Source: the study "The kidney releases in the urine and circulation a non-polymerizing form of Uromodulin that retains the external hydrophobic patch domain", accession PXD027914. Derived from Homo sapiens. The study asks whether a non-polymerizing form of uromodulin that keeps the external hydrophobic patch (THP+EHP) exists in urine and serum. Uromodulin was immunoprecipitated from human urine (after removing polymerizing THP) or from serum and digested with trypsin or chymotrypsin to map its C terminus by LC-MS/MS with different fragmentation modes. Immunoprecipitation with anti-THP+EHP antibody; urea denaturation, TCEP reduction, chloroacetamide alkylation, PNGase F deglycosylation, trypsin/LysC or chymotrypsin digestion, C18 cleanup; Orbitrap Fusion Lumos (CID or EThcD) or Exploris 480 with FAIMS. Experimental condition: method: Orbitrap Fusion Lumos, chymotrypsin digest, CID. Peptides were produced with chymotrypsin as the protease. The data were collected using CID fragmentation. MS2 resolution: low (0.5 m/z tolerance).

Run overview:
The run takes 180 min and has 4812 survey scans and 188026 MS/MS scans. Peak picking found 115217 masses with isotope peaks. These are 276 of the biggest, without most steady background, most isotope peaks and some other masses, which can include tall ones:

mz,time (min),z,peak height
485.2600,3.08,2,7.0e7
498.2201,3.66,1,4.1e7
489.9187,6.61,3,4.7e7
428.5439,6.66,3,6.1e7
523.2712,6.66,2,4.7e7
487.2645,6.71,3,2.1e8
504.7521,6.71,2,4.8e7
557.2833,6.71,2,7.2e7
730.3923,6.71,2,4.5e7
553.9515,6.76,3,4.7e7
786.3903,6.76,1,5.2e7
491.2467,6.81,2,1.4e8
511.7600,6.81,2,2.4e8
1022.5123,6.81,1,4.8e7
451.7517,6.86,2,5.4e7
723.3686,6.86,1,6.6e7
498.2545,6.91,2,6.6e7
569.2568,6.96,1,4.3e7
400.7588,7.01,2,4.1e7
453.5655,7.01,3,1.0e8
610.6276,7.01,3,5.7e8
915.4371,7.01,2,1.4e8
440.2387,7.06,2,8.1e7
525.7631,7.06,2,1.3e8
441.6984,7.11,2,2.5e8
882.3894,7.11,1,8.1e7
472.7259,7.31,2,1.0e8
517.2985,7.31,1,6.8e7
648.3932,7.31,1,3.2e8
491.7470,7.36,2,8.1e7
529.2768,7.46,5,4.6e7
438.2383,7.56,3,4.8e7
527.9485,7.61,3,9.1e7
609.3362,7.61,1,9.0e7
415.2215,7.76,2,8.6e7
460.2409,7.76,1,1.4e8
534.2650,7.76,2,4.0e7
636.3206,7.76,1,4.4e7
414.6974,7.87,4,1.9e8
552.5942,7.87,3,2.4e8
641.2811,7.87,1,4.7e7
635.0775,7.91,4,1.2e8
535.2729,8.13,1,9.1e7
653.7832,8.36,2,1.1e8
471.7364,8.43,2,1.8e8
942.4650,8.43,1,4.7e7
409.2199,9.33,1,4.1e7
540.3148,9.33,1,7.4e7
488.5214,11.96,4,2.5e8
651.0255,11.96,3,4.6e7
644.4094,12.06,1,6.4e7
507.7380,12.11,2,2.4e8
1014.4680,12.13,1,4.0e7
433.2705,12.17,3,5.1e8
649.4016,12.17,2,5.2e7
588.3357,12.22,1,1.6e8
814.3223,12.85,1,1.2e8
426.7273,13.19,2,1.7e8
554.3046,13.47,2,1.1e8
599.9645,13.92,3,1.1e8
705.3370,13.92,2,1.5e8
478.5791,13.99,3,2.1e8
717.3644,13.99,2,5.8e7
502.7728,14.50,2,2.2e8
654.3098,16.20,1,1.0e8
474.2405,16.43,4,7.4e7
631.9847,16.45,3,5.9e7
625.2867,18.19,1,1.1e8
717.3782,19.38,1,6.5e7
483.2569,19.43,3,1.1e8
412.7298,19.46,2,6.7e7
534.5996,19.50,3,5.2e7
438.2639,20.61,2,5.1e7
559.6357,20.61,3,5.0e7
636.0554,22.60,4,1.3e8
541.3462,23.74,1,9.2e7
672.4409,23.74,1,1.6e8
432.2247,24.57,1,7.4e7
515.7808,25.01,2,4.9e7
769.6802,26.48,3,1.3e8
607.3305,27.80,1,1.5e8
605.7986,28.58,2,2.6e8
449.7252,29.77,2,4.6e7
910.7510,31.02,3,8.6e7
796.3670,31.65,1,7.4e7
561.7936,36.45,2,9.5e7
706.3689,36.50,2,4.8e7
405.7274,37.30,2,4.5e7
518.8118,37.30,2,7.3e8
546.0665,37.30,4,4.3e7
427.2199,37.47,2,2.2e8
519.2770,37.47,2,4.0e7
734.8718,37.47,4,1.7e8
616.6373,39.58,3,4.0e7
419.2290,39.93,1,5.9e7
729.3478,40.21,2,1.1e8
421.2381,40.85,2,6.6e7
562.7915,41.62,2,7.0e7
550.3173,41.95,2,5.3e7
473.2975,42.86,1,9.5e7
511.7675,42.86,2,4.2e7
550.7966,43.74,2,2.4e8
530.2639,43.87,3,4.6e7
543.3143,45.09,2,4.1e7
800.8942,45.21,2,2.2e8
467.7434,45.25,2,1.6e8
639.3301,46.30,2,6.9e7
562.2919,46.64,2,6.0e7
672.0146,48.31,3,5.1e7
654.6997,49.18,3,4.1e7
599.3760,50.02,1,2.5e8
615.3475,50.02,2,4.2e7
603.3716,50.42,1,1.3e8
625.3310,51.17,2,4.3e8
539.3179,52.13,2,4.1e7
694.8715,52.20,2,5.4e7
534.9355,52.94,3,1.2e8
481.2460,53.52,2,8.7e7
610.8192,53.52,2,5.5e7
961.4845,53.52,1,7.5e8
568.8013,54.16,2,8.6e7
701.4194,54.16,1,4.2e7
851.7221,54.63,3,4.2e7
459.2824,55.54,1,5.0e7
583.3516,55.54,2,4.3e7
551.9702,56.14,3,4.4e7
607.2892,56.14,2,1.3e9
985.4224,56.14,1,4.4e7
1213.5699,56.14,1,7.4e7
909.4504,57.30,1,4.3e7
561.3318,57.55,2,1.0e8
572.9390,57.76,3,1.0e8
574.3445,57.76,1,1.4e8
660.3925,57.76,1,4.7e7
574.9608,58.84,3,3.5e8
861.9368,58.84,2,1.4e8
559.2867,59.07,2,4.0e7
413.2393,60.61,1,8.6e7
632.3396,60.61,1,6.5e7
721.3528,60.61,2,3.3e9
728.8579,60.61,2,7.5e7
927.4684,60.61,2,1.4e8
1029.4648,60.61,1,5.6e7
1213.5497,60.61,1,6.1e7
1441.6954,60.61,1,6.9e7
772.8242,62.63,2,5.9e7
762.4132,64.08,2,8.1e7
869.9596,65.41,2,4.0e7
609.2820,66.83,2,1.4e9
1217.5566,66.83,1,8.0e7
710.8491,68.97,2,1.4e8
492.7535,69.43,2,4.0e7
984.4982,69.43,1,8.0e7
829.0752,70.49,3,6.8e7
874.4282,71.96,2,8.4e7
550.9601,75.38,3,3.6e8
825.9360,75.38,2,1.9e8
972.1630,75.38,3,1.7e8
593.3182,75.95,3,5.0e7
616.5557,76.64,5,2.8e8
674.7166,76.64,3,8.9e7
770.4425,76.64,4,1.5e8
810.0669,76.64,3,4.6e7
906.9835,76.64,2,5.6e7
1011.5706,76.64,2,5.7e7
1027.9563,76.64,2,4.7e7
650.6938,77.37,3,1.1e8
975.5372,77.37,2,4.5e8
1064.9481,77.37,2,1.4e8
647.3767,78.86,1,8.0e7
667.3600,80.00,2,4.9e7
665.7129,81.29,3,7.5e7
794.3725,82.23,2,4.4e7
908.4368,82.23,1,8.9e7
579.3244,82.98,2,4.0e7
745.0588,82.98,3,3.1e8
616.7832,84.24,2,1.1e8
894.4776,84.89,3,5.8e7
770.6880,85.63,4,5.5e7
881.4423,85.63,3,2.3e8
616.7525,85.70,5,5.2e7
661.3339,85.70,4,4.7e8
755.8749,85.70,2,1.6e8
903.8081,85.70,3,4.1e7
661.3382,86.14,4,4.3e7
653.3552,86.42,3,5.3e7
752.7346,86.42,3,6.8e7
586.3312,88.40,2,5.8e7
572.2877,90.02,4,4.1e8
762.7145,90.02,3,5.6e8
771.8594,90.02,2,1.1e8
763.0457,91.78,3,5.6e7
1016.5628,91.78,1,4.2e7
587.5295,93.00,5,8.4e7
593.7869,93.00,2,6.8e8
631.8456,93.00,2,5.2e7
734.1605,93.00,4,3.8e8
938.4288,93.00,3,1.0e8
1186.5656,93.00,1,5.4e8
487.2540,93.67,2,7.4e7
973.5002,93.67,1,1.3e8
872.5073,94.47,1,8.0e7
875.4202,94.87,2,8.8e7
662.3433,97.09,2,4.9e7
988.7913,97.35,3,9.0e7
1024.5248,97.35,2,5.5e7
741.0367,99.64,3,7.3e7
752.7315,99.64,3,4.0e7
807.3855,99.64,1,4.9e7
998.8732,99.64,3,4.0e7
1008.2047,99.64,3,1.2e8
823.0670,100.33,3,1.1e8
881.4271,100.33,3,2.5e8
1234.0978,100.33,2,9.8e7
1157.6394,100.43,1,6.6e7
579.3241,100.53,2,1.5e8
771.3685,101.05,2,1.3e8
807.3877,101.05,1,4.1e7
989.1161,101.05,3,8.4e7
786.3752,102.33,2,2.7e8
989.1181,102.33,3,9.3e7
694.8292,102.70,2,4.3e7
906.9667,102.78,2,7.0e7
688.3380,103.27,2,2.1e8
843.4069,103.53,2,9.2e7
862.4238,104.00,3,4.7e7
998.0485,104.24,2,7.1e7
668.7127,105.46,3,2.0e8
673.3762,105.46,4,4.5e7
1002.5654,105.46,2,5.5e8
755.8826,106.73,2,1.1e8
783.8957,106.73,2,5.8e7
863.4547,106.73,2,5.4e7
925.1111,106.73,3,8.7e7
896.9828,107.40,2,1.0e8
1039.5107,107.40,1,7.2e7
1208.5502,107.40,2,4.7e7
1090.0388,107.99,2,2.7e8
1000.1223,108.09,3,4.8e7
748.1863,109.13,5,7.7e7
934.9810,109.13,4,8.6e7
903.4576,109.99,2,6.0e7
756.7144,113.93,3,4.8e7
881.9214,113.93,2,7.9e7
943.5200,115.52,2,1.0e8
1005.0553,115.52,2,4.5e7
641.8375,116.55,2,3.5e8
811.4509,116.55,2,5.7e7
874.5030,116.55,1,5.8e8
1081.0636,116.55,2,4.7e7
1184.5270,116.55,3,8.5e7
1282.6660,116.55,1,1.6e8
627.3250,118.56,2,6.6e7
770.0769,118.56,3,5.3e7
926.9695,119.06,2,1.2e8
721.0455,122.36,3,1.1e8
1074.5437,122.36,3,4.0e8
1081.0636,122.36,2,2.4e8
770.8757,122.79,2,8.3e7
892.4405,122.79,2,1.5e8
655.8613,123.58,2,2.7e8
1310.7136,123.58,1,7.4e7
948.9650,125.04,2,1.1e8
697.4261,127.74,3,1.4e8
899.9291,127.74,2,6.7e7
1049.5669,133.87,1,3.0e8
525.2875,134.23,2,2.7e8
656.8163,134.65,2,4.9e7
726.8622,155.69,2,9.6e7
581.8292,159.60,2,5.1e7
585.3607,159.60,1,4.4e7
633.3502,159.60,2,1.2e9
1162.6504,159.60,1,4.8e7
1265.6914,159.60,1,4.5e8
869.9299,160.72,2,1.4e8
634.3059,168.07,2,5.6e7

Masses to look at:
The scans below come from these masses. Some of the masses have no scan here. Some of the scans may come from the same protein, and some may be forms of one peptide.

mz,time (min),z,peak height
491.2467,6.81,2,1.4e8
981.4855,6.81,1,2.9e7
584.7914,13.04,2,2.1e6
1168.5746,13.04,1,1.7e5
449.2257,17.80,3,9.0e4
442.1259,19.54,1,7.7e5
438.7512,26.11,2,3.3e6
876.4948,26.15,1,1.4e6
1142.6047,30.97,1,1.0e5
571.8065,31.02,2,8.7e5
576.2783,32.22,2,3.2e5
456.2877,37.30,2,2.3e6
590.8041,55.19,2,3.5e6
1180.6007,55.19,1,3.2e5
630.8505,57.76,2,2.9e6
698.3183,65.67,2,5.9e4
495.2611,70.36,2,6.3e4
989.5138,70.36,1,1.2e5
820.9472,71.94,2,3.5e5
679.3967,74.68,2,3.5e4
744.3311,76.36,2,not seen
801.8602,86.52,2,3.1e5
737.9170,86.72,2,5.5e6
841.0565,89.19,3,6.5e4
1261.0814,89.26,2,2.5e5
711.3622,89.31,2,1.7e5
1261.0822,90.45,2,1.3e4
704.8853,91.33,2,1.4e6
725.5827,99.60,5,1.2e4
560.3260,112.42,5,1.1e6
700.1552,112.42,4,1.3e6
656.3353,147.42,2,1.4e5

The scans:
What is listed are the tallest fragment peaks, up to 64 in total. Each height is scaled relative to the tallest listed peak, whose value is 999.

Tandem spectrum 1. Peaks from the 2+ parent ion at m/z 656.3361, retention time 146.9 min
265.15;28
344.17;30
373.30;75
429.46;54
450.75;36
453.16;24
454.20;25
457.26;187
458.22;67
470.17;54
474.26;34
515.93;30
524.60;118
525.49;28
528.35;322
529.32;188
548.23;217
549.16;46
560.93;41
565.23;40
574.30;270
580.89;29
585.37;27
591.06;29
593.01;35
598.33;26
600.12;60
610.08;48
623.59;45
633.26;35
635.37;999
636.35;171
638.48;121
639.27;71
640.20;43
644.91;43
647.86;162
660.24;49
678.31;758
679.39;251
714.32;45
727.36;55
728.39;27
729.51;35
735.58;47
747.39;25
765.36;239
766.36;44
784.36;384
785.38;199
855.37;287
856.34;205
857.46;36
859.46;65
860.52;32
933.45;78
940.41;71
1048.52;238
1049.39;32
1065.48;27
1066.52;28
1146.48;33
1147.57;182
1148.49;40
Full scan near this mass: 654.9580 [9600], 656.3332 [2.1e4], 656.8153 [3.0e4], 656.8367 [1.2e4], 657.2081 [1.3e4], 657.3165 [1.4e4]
Proposed peptide: VFPIAPSFADTF [0.99]
Labelled peaks:
- y4, 453.16
- y5, 600.12
- y7, 784.36
- y8, 855.37
- y10, 1065.48
- b3, 344.17
- b4, 457.26
- b5, 528.35
- b8, 859.46
- b4 isotope, 458.22
- y7 isotope, 785.38
- b8 isotope, 860.52

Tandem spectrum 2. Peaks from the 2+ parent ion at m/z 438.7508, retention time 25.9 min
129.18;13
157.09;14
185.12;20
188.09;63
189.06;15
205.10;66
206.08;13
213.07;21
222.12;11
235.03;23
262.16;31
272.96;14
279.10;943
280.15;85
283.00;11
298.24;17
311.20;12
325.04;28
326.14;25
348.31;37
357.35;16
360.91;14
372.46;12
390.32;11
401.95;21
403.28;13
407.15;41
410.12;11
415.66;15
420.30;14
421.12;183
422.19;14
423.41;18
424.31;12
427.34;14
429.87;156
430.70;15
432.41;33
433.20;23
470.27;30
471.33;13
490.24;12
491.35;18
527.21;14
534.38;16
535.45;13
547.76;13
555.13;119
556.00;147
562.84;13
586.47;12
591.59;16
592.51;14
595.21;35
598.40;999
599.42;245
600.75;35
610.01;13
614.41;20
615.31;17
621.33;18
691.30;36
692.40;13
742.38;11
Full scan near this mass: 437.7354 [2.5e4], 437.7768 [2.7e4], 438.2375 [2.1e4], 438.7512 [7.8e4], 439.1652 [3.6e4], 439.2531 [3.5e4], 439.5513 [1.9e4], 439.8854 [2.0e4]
Proposed peptide: RVTLQPY [0.99]
Source protein: IgGFc-binding protein (FCGBP, Q9Y6R7)
Labelled peaks:
- y2, 279.10
- y3, 407.15
- b4, 470.27
- b5, 598.40
- precursor-H2O²⁺, 429.87
- b5 isotope, 599.42

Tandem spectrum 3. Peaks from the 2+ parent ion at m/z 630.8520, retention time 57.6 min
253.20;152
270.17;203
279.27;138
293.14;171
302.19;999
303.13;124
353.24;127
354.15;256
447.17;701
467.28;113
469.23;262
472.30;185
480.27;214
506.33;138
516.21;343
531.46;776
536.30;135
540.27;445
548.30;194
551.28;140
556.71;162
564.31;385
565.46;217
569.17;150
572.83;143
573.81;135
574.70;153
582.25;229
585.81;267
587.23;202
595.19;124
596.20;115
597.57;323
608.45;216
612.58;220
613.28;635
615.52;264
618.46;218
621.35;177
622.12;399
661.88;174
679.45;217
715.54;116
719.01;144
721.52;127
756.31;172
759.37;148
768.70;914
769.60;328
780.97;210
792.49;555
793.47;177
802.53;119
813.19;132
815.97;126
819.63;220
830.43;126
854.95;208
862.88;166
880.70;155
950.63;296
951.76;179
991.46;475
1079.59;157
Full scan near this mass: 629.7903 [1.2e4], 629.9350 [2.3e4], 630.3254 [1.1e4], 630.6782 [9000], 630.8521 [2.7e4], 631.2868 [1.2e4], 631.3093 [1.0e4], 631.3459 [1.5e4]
Proposed peptide: LRPIQALGTEY [0.98]
Source protein: IgGFc-binding protein (FCGBP, Q9Y6R7)
Labelled peaks:
- y4, 469.23
- y5, 582.25
- y9, 991.46
- b2, 270.17
- b4, 480.27
- b5, 608.45
- b6, 679.45
- b7, 792.49
- b9, 950.63
- b10, 1079.59
- b10²⁺, 540.27
- y2-H2O, 293.14
- b2-NH3, 253.20
- precursor-H2O²⁺, 622.12
- b7 isotope, 793.47
- b9 isotope, 951.76

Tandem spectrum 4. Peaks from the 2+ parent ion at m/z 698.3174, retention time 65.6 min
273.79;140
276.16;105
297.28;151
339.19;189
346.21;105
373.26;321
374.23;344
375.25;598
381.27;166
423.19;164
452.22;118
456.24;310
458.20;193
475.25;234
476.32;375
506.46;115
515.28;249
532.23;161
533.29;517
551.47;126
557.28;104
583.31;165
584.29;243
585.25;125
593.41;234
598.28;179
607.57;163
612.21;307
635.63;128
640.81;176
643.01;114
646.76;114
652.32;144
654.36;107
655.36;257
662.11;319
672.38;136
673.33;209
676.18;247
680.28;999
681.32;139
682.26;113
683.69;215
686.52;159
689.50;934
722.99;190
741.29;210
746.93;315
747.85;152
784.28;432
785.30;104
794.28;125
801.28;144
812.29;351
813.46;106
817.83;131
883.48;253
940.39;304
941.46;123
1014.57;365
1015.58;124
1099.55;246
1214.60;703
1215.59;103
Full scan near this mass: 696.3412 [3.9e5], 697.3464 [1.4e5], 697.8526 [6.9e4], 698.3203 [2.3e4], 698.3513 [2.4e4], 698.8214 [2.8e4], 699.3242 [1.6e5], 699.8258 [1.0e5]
Proposed peptide: AITGLQAEDEADY [0.99]
Source protein: Immunoglobulin lambda variable 1-40 (IGLV1-40, P01703)
Labelled peaks:
- y5, 612.21
- y6, 741.29
- y7, 812.29
- y8, 940.39
- b5, 456.24
- b6, 584.29
- b7, 655.36
- b8, 784.28
- b11, 1099.55
- b12, 1214.60
- y7-H2O, 794.28
- precursor-H2O²⁺, 689.50
- b6 isotope, 585.25
- b8 isotope, 785.30
- y7 isotope, 813.46
- y8 isotope, 941.46
- b12 isotope, 1215.59

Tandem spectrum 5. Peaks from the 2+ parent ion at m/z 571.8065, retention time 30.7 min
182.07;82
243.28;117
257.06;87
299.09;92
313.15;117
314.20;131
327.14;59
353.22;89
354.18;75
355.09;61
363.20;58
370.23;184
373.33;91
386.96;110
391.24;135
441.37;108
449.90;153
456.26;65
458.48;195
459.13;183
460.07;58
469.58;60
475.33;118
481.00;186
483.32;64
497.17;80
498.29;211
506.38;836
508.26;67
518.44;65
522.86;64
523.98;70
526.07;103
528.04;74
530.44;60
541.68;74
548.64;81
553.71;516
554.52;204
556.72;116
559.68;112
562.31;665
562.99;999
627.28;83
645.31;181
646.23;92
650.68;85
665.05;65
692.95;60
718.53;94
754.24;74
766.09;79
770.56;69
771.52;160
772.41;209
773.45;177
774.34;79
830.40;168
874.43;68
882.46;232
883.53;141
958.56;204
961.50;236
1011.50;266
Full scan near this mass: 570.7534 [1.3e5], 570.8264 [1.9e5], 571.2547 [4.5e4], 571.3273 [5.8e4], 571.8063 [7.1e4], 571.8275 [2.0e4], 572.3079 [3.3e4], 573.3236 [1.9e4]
Proposed peptide: ALNAKPDTAEL [0.99]
Source protein: IgGFc-binding protein (FCGBP, Q9Y6R7)
Labelled peaks:
- y6, 645.31
- y7, 773.45
- y9, 958.56
- b3, 299.09
- b4, 370.23
- b5, 498.29
- b9, 882.46
- b10, 1011.50
- b10²⁺, 506.38
- y3-H2O, 314.20
- y6-H2O, 627.28
- b4-NH3, 353.22
- precursor-H2O²⁺, 562.99
- y6 isotope, 646.23
- y7 isotope, 774.34
- b9 isotope, 883.53

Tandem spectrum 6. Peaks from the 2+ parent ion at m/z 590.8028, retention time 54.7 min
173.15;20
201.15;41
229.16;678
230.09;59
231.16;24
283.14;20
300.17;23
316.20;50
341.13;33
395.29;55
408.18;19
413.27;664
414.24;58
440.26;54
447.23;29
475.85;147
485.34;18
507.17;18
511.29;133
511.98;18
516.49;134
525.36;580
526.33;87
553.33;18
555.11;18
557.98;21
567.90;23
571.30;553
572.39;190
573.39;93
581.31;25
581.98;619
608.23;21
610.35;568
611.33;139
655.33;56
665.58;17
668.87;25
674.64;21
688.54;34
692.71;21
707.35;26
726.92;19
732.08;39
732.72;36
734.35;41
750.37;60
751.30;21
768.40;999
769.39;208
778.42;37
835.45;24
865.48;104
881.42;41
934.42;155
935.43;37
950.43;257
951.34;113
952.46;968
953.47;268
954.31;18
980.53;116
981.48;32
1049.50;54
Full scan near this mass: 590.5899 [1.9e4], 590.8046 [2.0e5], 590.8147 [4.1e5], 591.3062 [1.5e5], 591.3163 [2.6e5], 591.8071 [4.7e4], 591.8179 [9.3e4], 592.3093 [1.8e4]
Proposed peptide: NGKFYPAGDVL [0.99]
Source protein: IgGFc-binding protein (FCGBP, Q9Y6R7)
Labelled peaks:
- y6, 571.30
- y7, 734.35
- y8, 881.42
- b3, 300.17
- b4, 447.23
- b5, 610.35
- b6, 707.35
- b7, 778.42
- b8, 835.45
- b9, 950.43
- b9²⁺, 475.85
- b10²⁺, 525.36
- y6-H2O, 553.33
- b3-NH3, 283.14
- a7, 750.37
- precursor-H2O²⁺, 581.98
- y6 isotope, 572.39
- b5 isotope, 611.33
- b9 isotope, 951.34

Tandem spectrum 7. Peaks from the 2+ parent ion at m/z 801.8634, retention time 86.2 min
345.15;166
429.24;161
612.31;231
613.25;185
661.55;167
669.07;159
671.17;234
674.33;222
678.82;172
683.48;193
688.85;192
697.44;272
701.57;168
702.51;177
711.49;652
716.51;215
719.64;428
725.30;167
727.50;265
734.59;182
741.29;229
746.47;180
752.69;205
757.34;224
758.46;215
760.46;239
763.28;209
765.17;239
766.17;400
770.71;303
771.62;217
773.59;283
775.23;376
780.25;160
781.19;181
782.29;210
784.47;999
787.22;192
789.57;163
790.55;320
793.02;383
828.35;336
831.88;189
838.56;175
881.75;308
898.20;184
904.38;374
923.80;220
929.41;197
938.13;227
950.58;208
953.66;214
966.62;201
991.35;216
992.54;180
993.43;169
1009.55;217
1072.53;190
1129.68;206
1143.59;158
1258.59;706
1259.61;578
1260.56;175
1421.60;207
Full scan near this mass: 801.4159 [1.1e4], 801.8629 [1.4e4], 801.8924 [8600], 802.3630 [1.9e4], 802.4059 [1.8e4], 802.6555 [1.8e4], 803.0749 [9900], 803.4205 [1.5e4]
Proposed peptide: LISGLQSEDEADYY [0.99]
Source protein: Immunoglobulin lambda variable 5-45 (IGLV5-45, A0A087WSX0) (or a close relative)
Labelled peaks:
- y2, 345.15
- y6, 775.23
- y7, 904.38
- y8, 991.35
- b6, 612.31
- b8, 828.35
- b10, 1072.53
- b11, 1143.59
- b12, 1258.59
- b13, 1421.60
- precursor-H2O²⁺, 793.02
- b12 isotope, 1259.61

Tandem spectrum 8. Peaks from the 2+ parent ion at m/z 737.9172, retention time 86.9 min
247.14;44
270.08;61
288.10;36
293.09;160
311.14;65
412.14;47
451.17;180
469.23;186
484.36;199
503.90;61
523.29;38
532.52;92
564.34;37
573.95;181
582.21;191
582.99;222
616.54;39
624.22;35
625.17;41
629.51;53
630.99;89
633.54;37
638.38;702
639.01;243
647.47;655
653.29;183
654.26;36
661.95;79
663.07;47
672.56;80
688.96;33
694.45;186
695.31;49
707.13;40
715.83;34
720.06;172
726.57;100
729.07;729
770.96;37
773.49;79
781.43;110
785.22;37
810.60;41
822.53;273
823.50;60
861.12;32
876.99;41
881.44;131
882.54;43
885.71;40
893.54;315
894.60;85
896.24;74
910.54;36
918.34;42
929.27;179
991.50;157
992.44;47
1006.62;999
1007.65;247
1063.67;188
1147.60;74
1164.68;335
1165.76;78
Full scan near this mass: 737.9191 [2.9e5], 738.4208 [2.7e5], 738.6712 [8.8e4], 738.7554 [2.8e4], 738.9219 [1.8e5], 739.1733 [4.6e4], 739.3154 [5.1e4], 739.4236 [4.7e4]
Against scan 3, the neutral mass is about 214.13 Da heavier. Shared peaks include that scan's y4, y5 and y9. Shifted by that mass: scan 3's b2 to 484.36 (b4 here), b4 to 694.45 (b6 here), b5 to 822.53 (b7 here), b6 to 893.54 (b8 here), b7 to 1006.62 (b9 here).
Proposed peptide: TLLRPIQALGTEY [0.99]
Source protein: IgGFc-binding protein (FCGBP, Q9Y6R7)
Labelled peaks:
- y2, 311.14
- y3, 412.14
- y4, 469.23
- y5, 582.21
- y6, 653.29
- y7, 781.43
- y9, 991.50
- y11²⁺, 630.99
- b4, 484.36
- b6, 694.45
- b7, 822.53
- b8, 893.54
- b9, 1006.62
- b10, 1063.67
- b10²⁺, 532.52
- b11, 1164.68
- b11²⁺, 582.99
- b12²⁺, 647.47
- y2-H2O, 293.09
- y4-H2O, 451.17
- b12-H2O²⁺, 638.38
- precursor-H2O²⁺, 729.07
- y6 isotope, 654.26
- b6 isotope, 695.31
- b7 isotope, 823.50
- y9 isotope, 992.44
- b9 isotope, 1007.65
- b11 isotope, 1165.76

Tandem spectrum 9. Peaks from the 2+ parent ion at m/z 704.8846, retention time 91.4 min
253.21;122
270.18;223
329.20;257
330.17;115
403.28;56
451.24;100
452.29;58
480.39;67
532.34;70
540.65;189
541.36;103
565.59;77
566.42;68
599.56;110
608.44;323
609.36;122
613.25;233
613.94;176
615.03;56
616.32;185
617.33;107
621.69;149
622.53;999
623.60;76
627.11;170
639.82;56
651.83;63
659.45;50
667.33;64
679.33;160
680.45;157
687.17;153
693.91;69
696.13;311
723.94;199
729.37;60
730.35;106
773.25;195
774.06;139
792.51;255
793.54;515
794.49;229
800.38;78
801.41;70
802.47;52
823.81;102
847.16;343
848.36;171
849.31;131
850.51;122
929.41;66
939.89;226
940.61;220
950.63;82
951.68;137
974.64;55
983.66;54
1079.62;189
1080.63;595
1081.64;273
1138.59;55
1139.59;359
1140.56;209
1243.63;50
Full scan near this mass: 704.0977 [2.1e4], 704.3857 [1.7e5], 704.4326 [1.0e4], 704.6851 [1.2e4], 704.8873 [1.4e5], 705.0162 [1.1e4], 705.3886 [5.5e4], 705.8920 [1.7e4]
Relative to scan 3, this peptide measures about 148.07 Da heavier. Recurring here: that scan's b2 and b4. Shifted by that mass: that scan's y9 to 1139.59 (y10 here).
Proposed peptide: LRPIQ[+0.9840]ALGTEYF [0.80]; LRPIQALGTEYF picked at isotope +1 [0.10]
Either deamidation, or the instrument picked a heavier isotope.
Source protein: IgGFc-binding protein (FCGBP, Q9Y6R7)
Labelled peaks for the first candidate:
- y2, 329.20
- y5, 616.32
- y6, 729.37
- y7, 800.38
- y8, 929.41
- y10, 1139.59
- b2, 270.18
- b4, 480.39
- b5, 609.36
- b6, 680.45
- b7, 793.54
- b9, 951.68
- b10, 1080.63
- b11, 1243.63
- b11²⁺, 622.53
- b2-NH3, 253.21
- precursor-H2O²⁺, 696.13
- b7 isotope, 794.49
- b10 isotope, 1081.64
- y10 isotope, 1140.56

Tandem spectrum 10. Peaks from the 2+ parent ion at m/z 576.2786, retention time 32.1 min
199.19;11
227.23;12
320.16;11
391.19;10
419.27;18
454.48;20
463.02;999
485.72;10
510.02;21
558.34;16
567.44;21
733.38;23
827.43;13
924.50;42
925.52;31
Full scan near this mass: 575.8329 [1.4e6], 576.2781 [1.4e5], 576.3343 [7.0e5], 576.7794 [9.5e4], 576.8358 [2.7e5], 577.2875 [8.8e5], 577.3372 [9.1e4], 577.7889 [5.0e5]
Proposed peptide: [-17.0265]-QHAVVIHSDY [0.90]
Source protein: IgGFc-binding protein (FCGBP, Q9Y6R7)
Labelled peaks:
- y6, 733.38
- b3, 320.16
- b4, 419.27
- precursor-H2O²⁺, 567.44

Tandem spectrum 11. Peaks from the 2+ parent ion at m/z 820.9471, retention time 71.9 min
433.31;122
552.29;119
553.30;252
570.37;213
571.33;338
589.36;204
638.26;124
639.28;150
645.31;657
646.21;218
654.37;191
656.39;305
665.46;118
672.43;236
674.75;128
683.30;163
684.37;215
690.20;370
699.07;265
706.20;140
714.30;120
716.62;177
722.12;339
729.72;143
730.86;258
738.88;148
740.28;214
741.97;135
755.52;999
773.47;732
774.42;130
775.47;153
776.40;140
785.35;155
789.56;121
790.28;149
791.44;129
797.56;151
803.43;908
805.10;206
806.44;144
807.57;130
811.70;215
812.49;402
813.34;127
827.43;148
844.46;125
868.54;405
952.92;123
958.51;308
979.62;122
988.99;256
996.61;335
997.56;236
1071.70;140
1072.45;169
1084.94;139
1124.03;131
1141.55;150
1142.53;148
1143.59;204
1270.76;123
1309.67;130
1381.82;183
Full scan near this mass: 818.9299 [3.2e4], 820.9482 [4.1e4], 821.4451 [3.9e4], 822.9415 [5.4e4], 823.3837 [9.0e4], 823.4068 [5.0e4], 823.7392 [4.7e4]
Compared with scan 5, this peptide measures about 498.28 Da heavier. The peaks in common include scan 5's y6, y7 and y9. Moved by the same mass: scan 5's b3 to 797.56 (b8 here), b4 to 868.54 (b9 here), b5 to 996.61 (b10 here).
Proposed peptide: AISVQALNAKPDTAEL [0.99]
Source protein: IgGFc-binding protein (FCGBP, Q9Y6R7)
Labelled peaks:
- y4, 433.31
- y6, 645.31
- y7, 773.47
- y8, 844.46
- y9, 958.51
- y10, 1071.70
- y12, 1270.76
- b6, 570.37
- b7, 683.30
- b8, 797.56
- b9, 868.54
- b10, 996.61
- b13, 1309.67
- y8-NH3, 827.43
- b6-H2O, 552.29
- b6-NH3, 553.30
- b7-H2O, 665.46
- b10-NH3, 979.62
- b15²⁺ or y7-H2O, 755.52
- y6 isotope, 646.21
- y7 isotope, 774.42
- b10 isotope, 997.56

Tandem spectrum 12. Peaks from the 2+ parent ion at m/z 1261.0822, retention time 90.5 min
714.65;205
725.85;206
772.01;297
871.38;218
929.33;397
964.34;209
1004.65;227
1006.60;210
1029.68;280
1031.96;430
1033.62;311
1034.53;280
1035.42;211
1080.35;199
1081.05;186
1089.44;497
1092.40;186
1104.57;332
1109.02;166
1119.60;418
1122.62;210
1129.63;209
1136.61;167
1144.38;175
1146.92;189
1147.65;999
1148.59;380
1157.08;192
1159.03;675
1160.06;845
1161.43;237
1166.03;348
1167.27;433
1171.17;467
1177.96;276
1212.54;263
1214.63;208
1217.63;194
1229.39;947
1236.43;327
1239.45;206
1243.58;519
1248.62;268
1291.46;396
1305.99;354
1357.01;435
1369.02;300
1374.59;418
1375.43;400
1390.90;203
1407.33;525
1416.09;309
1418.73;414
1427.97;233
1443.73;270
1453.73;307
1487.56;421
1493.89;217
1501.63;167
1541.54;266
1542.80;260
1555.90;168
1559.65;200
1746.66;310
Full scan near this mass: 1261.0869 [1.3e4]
Proposed peptide: SGSKSGTSASLAITGLQAEDEADYY [0.90]
Source protein: Immunoglobulin lambda variable 1-40 (IGLV1-40, P01703)
Labelled peaks:
- y12, 1374.59
- y13, 1487.56
- y24²⁺, 1217.63
- b13, 1147.65
- b14, 1248.62
- b16, 1418.73
- b13-H2O, 1129.63
- b13 isotope, 1148.59
- y12 isotope, 1375.43

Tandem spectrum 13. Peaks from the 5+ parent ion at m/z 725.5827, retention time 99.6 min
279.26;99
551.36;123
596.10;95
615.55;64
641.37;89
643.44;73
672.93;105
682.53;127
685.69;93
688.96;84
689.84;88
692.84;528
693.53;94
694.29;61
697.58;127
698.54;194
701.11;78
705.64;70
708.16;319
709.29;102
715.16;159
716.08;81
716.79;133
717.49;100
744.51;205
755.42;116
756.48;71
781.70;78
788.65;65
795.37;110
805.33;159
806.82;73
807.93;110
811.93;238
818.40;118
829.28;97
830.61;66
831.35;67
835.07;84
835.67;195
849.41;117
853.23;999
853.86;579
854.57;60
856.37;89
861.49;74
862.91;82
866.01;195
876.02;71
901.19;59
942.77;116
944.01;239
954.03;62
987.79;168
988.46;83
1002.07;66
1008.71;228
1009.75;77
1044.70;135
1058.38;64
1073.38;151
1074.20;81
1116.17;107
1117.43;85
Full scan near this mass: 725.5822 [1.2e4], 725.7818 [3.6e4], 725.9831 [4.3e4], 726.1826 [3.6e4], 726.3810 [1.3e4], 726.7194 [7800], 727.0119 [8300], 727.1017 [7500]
Proposed peptide: SQADNTSKKVTVRPGESVMVN[+0.9840]ISAKAEMIGSKIF [0.80]
Source protein: IgGFc-binding protein (FCGBP, Q9Y6R7), if the peptide is right
Labelled peaks:
- y2, 279.26
- y5, 551.36
- y7, 795.37
- y12²⁺, 641.37
- y14²⁺, 755.42
- b13²⁺, 708.16
- b19²⁺, 1008.71
- b19³⁺, 672.93
- b20²⁺, 1058.38
- b27³⁺, 944.01
- b28³⁺, 987.79
- b31³⁺, 1073.38

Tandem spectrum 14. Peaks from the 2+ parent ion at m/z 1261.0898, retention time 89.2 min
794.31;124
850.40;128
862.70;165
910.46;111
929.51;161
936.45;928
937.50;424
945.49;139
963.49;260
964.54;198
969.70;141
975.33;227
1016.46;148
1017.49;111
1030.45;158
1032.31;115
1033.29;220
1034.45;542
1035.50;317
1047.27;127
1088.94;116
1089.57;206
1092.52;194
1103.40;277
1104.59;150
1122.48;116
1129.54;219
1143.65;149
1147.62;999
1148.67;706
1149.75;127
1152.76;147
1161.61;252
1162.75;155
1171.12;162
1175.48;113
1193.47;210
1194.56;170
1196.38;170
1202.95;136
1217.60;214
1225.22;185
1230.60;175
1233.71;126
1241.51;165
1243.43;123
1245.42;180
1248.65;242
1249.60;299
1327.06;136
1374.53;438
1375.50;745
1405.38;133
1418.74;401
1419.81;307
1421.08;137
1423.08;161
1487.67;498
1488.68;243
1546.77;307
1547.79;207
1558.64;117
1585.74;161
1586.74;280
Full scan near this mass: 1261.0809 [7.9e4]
Same precursor as scan 12. Recurring here: scan 12's b13, b14, b16, y12, y13 and y24²⁺.
Proposed peptide: SGSKSGTSASLAITGLQAEDEADYY [0.90]
Source protein: Immunoglobulin lambda variable 1-40 (IGLV1-40, P01703)
Labelled peaks:
- y8, 975.33
- y9, 1103.40
- y12, 1374.53
- y13, 1487.67
- y14, 1558.64
- y24²⁺, 1217.60
- b10, 850.40
- b11, 963.49
- b12, 1034.45
- b13, 1147.62
- b14, 1248.65
- b16, 1418.74
- b17, 1546.77
- b11-H2O, 945.49
- b12-H2O, 1016.46
- b13-H2O, 1129.54
- b14-H2O, 1230.60
- b11 isotope, 964.54
- b12 isotope, 1035.50
- y9 isotope, 1104.59
- b13 isotope, 1148.67
- b16 isotope, 1419.81
- y13 isotope, 1488.68
- b17 isotope, 1547.79

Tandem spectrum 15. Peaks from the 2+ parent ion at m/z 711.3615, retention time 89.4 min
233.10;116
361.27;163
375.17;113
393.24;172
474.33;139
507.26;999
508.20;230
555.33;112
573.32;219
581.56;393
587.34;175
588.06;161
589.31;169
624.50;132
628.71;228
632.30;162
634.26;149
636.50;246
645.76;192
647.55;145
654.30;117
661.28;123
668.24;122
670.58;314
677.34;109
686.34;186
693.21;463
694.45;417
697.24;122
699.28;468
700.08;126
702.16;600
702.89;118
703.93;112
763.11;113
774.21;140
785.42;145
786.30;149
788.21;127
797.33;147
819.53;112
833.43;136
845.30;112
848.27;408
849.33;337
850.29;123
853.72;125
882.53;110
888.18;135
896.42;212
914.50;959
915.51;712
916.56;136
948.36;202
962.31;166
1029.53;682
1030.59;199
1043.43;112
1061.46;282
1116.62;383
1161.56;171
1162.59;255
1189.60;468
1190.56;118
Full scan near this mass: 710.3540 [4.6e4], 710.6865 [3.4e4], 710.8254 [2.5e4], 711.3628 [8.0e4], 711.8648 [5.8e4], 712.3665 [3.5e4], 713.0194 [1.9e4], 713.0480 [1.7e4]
Proposed peptide: TGFSPDVEDLKTL [0.95]
Source protein: Complement C3 (C3, Q2UVX4, Bos taurus), a common contaminant
Labelled peaks:
- y2, 233.10
- y3, 361.27
- y4, 474.33
- y5, 589.31
- y9, 1029.53
- y10, 1116.62
- y11²⁺, 632.30
- b4, 393.24
- b8, 833.43
- b9, 948.36
- b10, 1061.46
- b11, 1189.60
- b4-H2O, 375.17
- b7-H2O, 686.34
- b10-H2O, 1043.43
- a11, 1161.56
- precursor-H2O²⁺, 702.16
- y9 isotope, 1030.59
- b11 isotope, 1190.56

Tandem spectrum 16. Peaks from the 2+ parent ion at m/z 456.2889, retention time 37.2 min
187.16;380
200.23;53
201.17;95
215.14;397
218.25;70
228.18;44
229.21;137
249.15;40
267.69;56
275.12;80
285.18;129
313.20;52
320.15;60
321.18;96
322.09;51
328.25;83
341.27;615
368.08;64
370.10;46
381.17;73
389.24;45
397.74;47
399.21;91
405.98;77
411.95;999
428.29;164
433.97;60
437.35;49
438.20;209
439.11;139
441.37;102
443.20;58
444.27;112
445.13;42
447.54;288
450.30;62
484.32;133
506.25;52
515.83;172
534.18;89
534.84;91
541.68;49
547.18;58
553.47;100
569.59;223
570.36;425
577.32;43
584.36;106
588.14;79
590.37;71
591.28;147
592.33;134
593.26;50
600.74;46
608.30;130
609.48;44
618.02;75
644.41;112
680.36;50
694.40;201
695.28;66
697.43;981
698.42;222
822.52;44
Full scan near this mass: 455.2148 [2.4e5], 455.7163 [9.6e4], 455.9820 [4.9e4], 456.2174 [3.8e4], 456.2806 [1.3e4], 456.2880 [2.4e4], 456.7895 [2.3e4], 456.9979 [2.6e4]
Relative to scan 8, this peptide measures about 563.26 Da lighter. Shared peaks include that scan's b4, b6 and b7. Shifted by that mass: that scan's y7 to 218.25 (y2 here), y9 to 428.29 (y4 here).
Proposed peptide: TLLRPIQA [0.99]
Source protein: IgGFc-binding protein (FCGBP, Q9Y6R7) (or a close relative)
Labelled peaks:
- y2, 218.25
- y4, 428.29
- y5, 584.36
- y6, 697.43
- b2, 215.14
- b3, 328.25
- b4, 484.32
- b6, 694.40
- b7, 822.52
- b7²⁺, 411.95
- y2-NH3, 201.17
- y3-H2O, 313.20
- y6-NH3, 680.36
- a2, 187.16
- precursor-H2O²⁺, 447.54
- b6 isotope, 695.28
- y6 isotope, 698.42

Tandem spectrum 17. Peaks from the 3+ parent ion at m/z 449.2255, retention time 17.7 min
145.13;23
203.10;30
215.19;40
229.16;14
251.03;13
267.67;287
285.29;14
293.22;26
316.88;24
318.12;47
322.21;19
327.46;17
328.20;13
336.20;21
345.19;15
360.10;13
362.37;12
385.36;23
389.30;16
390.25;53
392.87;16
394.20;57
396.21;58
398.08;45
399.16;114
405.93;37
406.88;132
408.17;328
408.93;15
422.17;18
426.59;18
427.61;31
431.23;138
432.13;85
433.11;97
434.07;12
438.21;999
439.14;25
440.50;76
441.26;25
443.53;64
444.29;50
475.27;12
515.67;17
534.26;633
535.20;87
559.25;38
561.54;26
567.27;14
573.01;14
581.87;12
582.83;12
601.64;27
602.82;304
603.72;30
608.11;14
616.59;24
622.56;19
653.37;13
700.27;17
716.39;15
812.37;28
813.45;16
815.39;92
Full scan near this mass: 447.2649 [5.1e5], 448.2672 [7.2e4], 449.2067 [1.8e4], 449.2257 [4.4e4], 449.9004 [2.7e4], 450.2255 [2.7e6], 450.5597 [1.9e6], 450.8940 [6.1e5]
Proposed peptide: NSNRPSGVPDRF [0.99]
Source protein: Immunoglobulin lambda variable 1-40 (IGLV1-40, P01703)
Labelled peaks:
- y4, 534.26
- y4²⁺, 267.67
- y8²⁺, 438.21
- y11²⁺, 616.59
- b8, 812.37
- b8²⁺, 406.88
- y4 isotope, 535.20
- b8 isotope, 813.45

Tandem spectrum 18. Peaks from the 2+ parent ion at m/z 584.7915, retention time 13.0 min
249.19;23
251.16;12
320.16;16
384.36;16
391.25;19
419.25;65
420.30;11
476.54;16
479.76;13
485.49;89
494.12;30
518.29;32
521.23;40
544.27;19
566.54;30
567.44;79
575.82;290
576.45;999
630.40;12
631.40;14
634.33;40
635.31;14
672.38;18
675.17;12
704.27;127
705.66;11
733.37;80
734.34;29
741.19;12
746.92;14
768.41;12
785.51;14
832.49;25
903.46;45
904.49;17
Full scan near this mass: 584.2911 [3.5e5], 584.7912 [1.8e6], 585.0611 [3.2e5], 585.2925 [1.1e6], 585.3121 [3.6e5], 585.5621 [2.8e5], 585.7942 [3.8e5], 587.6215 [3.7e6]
Proposed peptide: QHAVVIHSDY [0.99]
Source protein: IgGFc-binding protein (FCGBP, Q9Y6R7)
Labelled peaks:
- y4, 521.23
- y5, 634.33
- y6, 733.37
- y7, 832.49
- y8, 903.46
- b7, 785.51
- b2-NH3, 249.19
- b4-NH3, 419.25
- b5-NH3, 518.29
- b9-H2O²⁺, 485.49
- precursor-H2O²⁺, 575.82
- b4-NH3 isotope, 420.30
- y5 isotope, 635.31
- y6 isotope, 734.34
- y8 isotope, 904.49

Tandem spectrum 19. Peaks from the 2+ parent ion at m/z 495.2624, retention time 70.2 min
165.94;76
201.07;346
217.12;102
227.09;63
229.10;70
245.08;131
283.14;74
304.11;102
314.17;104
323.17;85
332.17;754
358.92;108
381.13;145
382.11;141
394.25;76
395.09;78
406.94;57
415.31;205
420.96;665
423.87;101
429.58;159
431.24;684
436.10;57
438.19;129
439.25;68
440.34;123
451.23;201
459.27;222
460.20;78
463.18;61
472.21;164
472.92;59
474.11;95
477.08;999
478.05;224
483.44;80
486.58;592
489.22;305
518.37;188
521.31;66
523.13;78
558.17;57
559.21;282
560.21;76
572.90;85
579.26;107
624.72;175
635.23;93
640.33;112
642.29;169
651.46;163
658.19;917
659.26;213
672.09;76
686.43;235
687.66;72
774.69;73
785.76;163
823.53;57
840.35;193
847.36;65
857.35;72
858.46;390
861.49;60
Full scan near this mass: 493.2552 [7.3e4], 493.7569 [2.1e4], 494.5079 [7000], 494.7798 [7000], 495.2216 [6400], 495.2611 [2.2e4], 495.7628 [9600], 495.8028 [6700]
Proposed peptide: SESPASVSIL [0.99]
Source protein: IgGFc-binding protein (FCGBP, Q9Y6R7)
Labelled peaks:
- y2, 245.08
- y3, 332.17
- y4, 431.24
- y5, 518.37
- y7, 686.43
- b2, 217.12
- b3, 304.11
- b5, 472.21
- b6, 559.21
- b7, 658.19
- b9, 858.46
- y2-H2O, 227.09
- y3-H2O, 314.17
- b7-H2O, 640.33
- b9-H2O, 840.35
- precursor-H2O²⁺, 486.58
- b6 isotope, 560.21
- b7 isotope, 659.26

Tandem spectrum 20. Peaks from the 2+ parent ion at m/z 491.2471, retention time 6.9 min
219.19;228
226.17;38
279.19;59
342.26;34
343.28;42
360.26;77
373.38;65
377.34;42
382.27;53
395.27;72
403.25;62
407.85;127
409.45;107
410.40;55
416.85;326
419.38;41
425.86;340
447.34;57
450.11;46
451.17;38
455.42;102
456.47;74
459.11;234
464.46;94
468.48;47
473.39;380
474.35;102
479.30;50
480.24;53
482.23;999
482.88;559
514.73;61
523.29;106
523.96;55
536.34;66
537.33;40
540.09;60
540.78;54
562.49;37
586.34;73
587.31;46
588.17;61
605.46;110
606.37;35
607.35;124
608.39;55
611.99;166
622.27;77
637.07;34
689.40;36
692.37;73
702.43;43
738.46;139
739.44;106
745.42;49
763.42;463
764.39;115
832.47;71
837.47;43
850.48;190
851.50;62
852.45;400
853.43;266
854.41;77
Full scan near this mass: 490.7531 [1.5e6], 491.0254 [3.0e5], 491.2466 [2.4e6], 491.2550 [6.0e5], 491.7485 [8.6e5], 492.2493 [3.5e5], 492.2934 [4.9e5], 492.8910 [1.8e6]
Proposed peptide: SGSKSGTSASL [0.99]
Source protein: Immunoglobulin lambda variable 1-40 (IGLV1-40, P01703) (or a close relative)
Labelled peaks:
- y2, 219.19
- y4, 377.34
- y7, 622.27
- y9, 837.47
- b4, 360.26
- b5, 447.34
- b7, 605.46
- b8, 692.37
- b9, 763.42
- b10, 850.48
- b10²⁺, 425.86
- b4-H2O, 342.26
- b4-NH3, 343.28
- b9-H2O, 745.42
- b10-H2O, 832.47
- precursor-H2O²⁺, 482.23
- b7 isotope, 606.37
- b9 isotope, 764.39
- b10 isotope, 851.50

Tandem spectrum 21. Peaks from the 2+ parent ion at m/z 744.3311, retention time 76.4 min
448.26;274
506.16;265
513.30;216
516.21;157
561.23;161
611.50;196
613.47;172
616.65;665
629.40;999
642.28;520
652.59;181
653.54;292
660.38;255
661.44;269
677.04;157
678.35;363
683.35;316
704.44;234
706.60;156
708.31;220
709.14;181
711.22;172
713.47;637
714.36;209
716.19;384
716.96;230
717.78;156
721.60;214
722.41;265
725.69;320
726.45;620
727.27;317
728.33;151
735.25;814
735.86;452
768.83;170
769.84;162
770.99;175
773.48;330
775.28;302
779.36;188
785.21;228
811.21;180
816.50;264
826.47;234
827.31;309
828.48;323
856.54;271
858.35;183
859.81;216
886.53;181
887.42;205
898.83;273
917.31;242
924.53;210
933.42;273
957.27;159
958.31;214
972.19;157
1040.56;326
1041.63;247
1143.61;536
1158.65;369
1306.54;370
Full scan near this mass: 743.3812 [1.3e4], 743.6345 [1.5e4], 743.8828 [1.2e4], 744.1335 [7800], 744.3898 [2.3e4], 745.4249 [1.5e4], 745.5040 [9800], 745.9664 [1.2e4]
Proposed peptide: ITGLQAEDEADYY [0.99]
Source protein: Immunoglobulin lambda variable 1-40 (IGLV1-40, P01703)
Labelled peaks:
- y5, 660.38
- y6, 775.28
- b7, 713.47
- b8, 828.48
- b11, 1143.61
- b12, 1306.54
- b5 or y4-H2O, 513.30
- precursor-H2O²⁺, 735.25
- b7 isotope, 714.36

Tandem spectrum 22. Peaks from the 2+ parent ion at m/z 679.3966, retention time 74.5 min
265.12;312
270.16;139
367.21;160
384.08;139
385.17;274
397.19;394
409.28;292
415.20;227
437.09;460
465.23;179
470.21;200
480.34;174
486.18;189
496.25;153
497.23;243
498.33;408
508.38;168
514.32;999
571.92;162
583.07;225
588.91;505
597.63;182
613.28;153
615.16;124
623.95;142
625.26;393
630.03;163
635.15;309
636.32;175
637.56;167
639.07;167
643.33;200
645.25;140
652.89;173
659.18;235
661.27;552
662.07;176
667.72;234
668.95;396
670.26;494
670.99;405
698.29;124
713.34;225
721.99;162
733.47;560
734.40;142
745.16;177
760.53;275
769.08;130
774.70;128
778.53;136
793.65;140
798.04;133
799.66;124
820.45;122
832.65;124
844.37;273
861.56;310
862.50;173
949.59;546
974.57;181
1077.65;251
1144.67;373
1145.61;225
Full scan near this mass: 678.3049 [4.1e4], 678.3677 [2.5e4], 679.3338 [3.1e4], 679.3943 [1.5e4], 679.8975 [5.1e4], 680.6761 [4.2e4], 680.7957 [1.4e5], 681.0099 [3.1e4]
Proposed peptide: NVGLIQPGAVKVY [0.99]
Source protein: Complement C3 (C3, Q2UVX4, Bos taurus), a common contaminant
Labelled peaks:
- y3, 409.28
- y4, 508.38
- y7, 733.47
- y8, 861.56
- y9, 974.57
- y11, 1144.67
- b5, 497.23
- b6, 625.26
- b10, 949.59
- b11, 1077.65
- b12²⁺, 588.91
- b4-NH3, 367.21
- b5-NH3, 480.34
- precursor-H2O²⁺, 670.26
- y7 isotope, 734.40
- y8 isotope, 862.50
- y11 isotope, 1145.61

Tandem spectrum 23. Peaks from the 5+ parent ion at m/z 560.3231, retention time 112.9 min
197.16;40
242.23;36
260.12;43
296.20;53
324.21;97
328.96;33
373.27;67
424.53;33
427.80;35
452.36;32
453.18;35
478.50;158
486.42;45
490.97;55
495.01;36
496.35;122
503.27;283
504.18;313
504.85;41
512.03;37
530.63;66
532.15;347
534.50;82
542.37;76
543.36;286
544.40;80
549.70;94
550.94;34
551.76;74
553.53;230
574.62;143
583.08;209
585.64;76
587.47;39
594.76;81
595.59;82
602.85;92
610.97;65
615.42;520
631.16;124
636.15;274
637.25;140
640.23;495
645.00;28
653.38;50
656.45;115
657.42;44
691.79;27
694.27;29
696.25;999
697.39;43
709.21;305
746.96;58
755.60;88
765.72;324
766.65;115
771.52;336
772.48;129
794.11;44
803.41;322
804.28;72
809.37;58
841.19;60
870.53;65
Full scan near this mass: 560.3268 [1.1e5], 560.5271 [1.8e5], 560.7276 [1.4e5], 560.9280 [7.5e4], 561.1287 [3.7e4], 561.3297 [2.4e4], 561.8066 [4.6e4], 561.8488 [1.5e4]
Proposed peptide: QLVEIEKVVLHPNYHQVDIGLIKL [0.90]
Labelled peaks:
- y2, 260.12
- y3, 373.27
- y4, 486.42
- y5, 543.36
- y6, 656.45
- y7, 771.52
- y8, 870.53
- y13²⁺, 755.60
- y13³⁺, 504.18
- y18³⁺, 696.25
- b5, 583.08
- b3-NH3, 324.21
- b4-NH3, 453.18
- y5 isotope, 544.40
- y6 isotope, 657.42
- y7 isotope, 772.48

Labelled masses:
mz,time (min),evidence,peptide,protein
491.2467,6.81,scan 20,SGSKSGTSASL,IGLV1-40 (or a close relative)
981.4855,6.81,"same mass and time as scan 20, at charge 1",SGSKSGTSASL,IGLV1-40 (or a close relative)
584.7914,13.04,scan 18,QHAVVIHSDY,FCGBP
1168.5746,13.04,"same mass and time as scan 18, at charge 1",QHAVVIHSDY,FCGBP
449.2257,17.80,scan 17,NSNRPSGVPDRF,IGLV1-40
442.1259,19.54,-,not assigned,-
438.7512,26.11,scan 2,RVTLQPY,FCGBP
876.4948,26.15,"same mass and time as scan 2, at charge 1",RVTLQPY,FCGBP
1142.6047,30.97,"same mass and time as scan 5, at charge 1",ALNAKPDTAEL,FCGBP
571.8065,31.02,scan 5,ALNAKPDTAEL,FCGBP
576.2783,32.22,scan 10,[-17.0265]-QHAVVIHSDY,FCGBP
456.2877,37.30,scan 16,TLLRPIQA,FCGBP (or a close relative)
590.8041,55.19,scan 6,NGKFYPAGDVL,FCGBP
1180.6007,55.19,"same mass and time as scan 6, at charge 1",NGKFYPAGDVL,FCGBP
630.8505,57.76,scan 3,LRPIQALGTEY,FCGBP
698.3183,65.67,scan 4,AITGLQAEDEADY,IGLV1-40
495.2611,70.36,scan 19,SESPASVSIL,FCGBP
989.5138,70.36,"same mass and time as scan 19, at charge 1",SESPASVSIL,FCGBP
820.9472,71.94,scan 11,AISVQALNAKPDTAEL,FCGBP
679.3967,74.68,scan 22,NVGLIQPGAVKVY,"C3 of Bos taurus, a contaminant"
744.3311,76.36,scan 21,ITGLQAEDEADYY,IGLV1-40
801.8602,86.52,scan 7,LISGLQSEDEADYY,IGLV5-45 (or a close relative)
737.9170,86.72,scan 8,TLLRPIQALGTEY,FCGBP
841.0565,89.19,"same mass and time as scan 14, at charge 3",SGSKSGTSASLAITGLQAEDEADYY,IGLV1-40
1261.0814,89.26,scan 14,SGSKSGTSASLAITGLQAEDEADYY,IGLV1-40
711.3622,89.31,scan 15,TGFSPDVEDLKTL,"C3 of Bos taurus, a contaminant"
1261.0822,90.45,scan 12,SGSKSGTSASLAITGLQAEDEADYY,IGLV1-40
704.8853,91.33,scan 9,LRPIQ[+0.9840]ALGTEYF (uncertain),FCGBP
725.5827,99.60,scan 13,SQADNTSKKVTVRPGESVMVN[+0.9840]ISAKAEMIGSKIF (uncertain),"FCGBP, if the peptide is right"
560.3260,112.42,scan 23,QLVEIEKVVLHPNYHQVDIGLIKL,-
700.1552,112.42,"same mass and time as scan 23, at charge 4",QLVEIEKVVLHPNYHQVDIGLIKL,-
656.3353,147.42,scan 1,VFPIAPSFADTF,-

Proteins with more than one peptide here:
- Scans 2, 3, 5, 6, 8, 9, 10, 11, 16, 18 and 19: 10 peptides of IgGFc-binding protein (FCGBP, Q9Y6R7). These scans cover residues 61-70, 105-144 and 181-198 of its 5405 residues. 1 of the peptides could also come from a close relative. Scan 13 may belong here too.
- Scans 4, 12, 14, 17, 20 and 21: 5 peptides of Immunoglobulin lambda variable 1-40 (IGLV1-40, P01703). These scans cover residues 72-108 of its 118 residues. 1 of the peptides could also come from a close relative.
- Scans 15 and 22: 2 peptides of Complement C3 (C3, Q2UVX4, Bos taurus), a common contaminant. These scans cover residues 1408-1420 and 1466-1478 of its 1661 residues.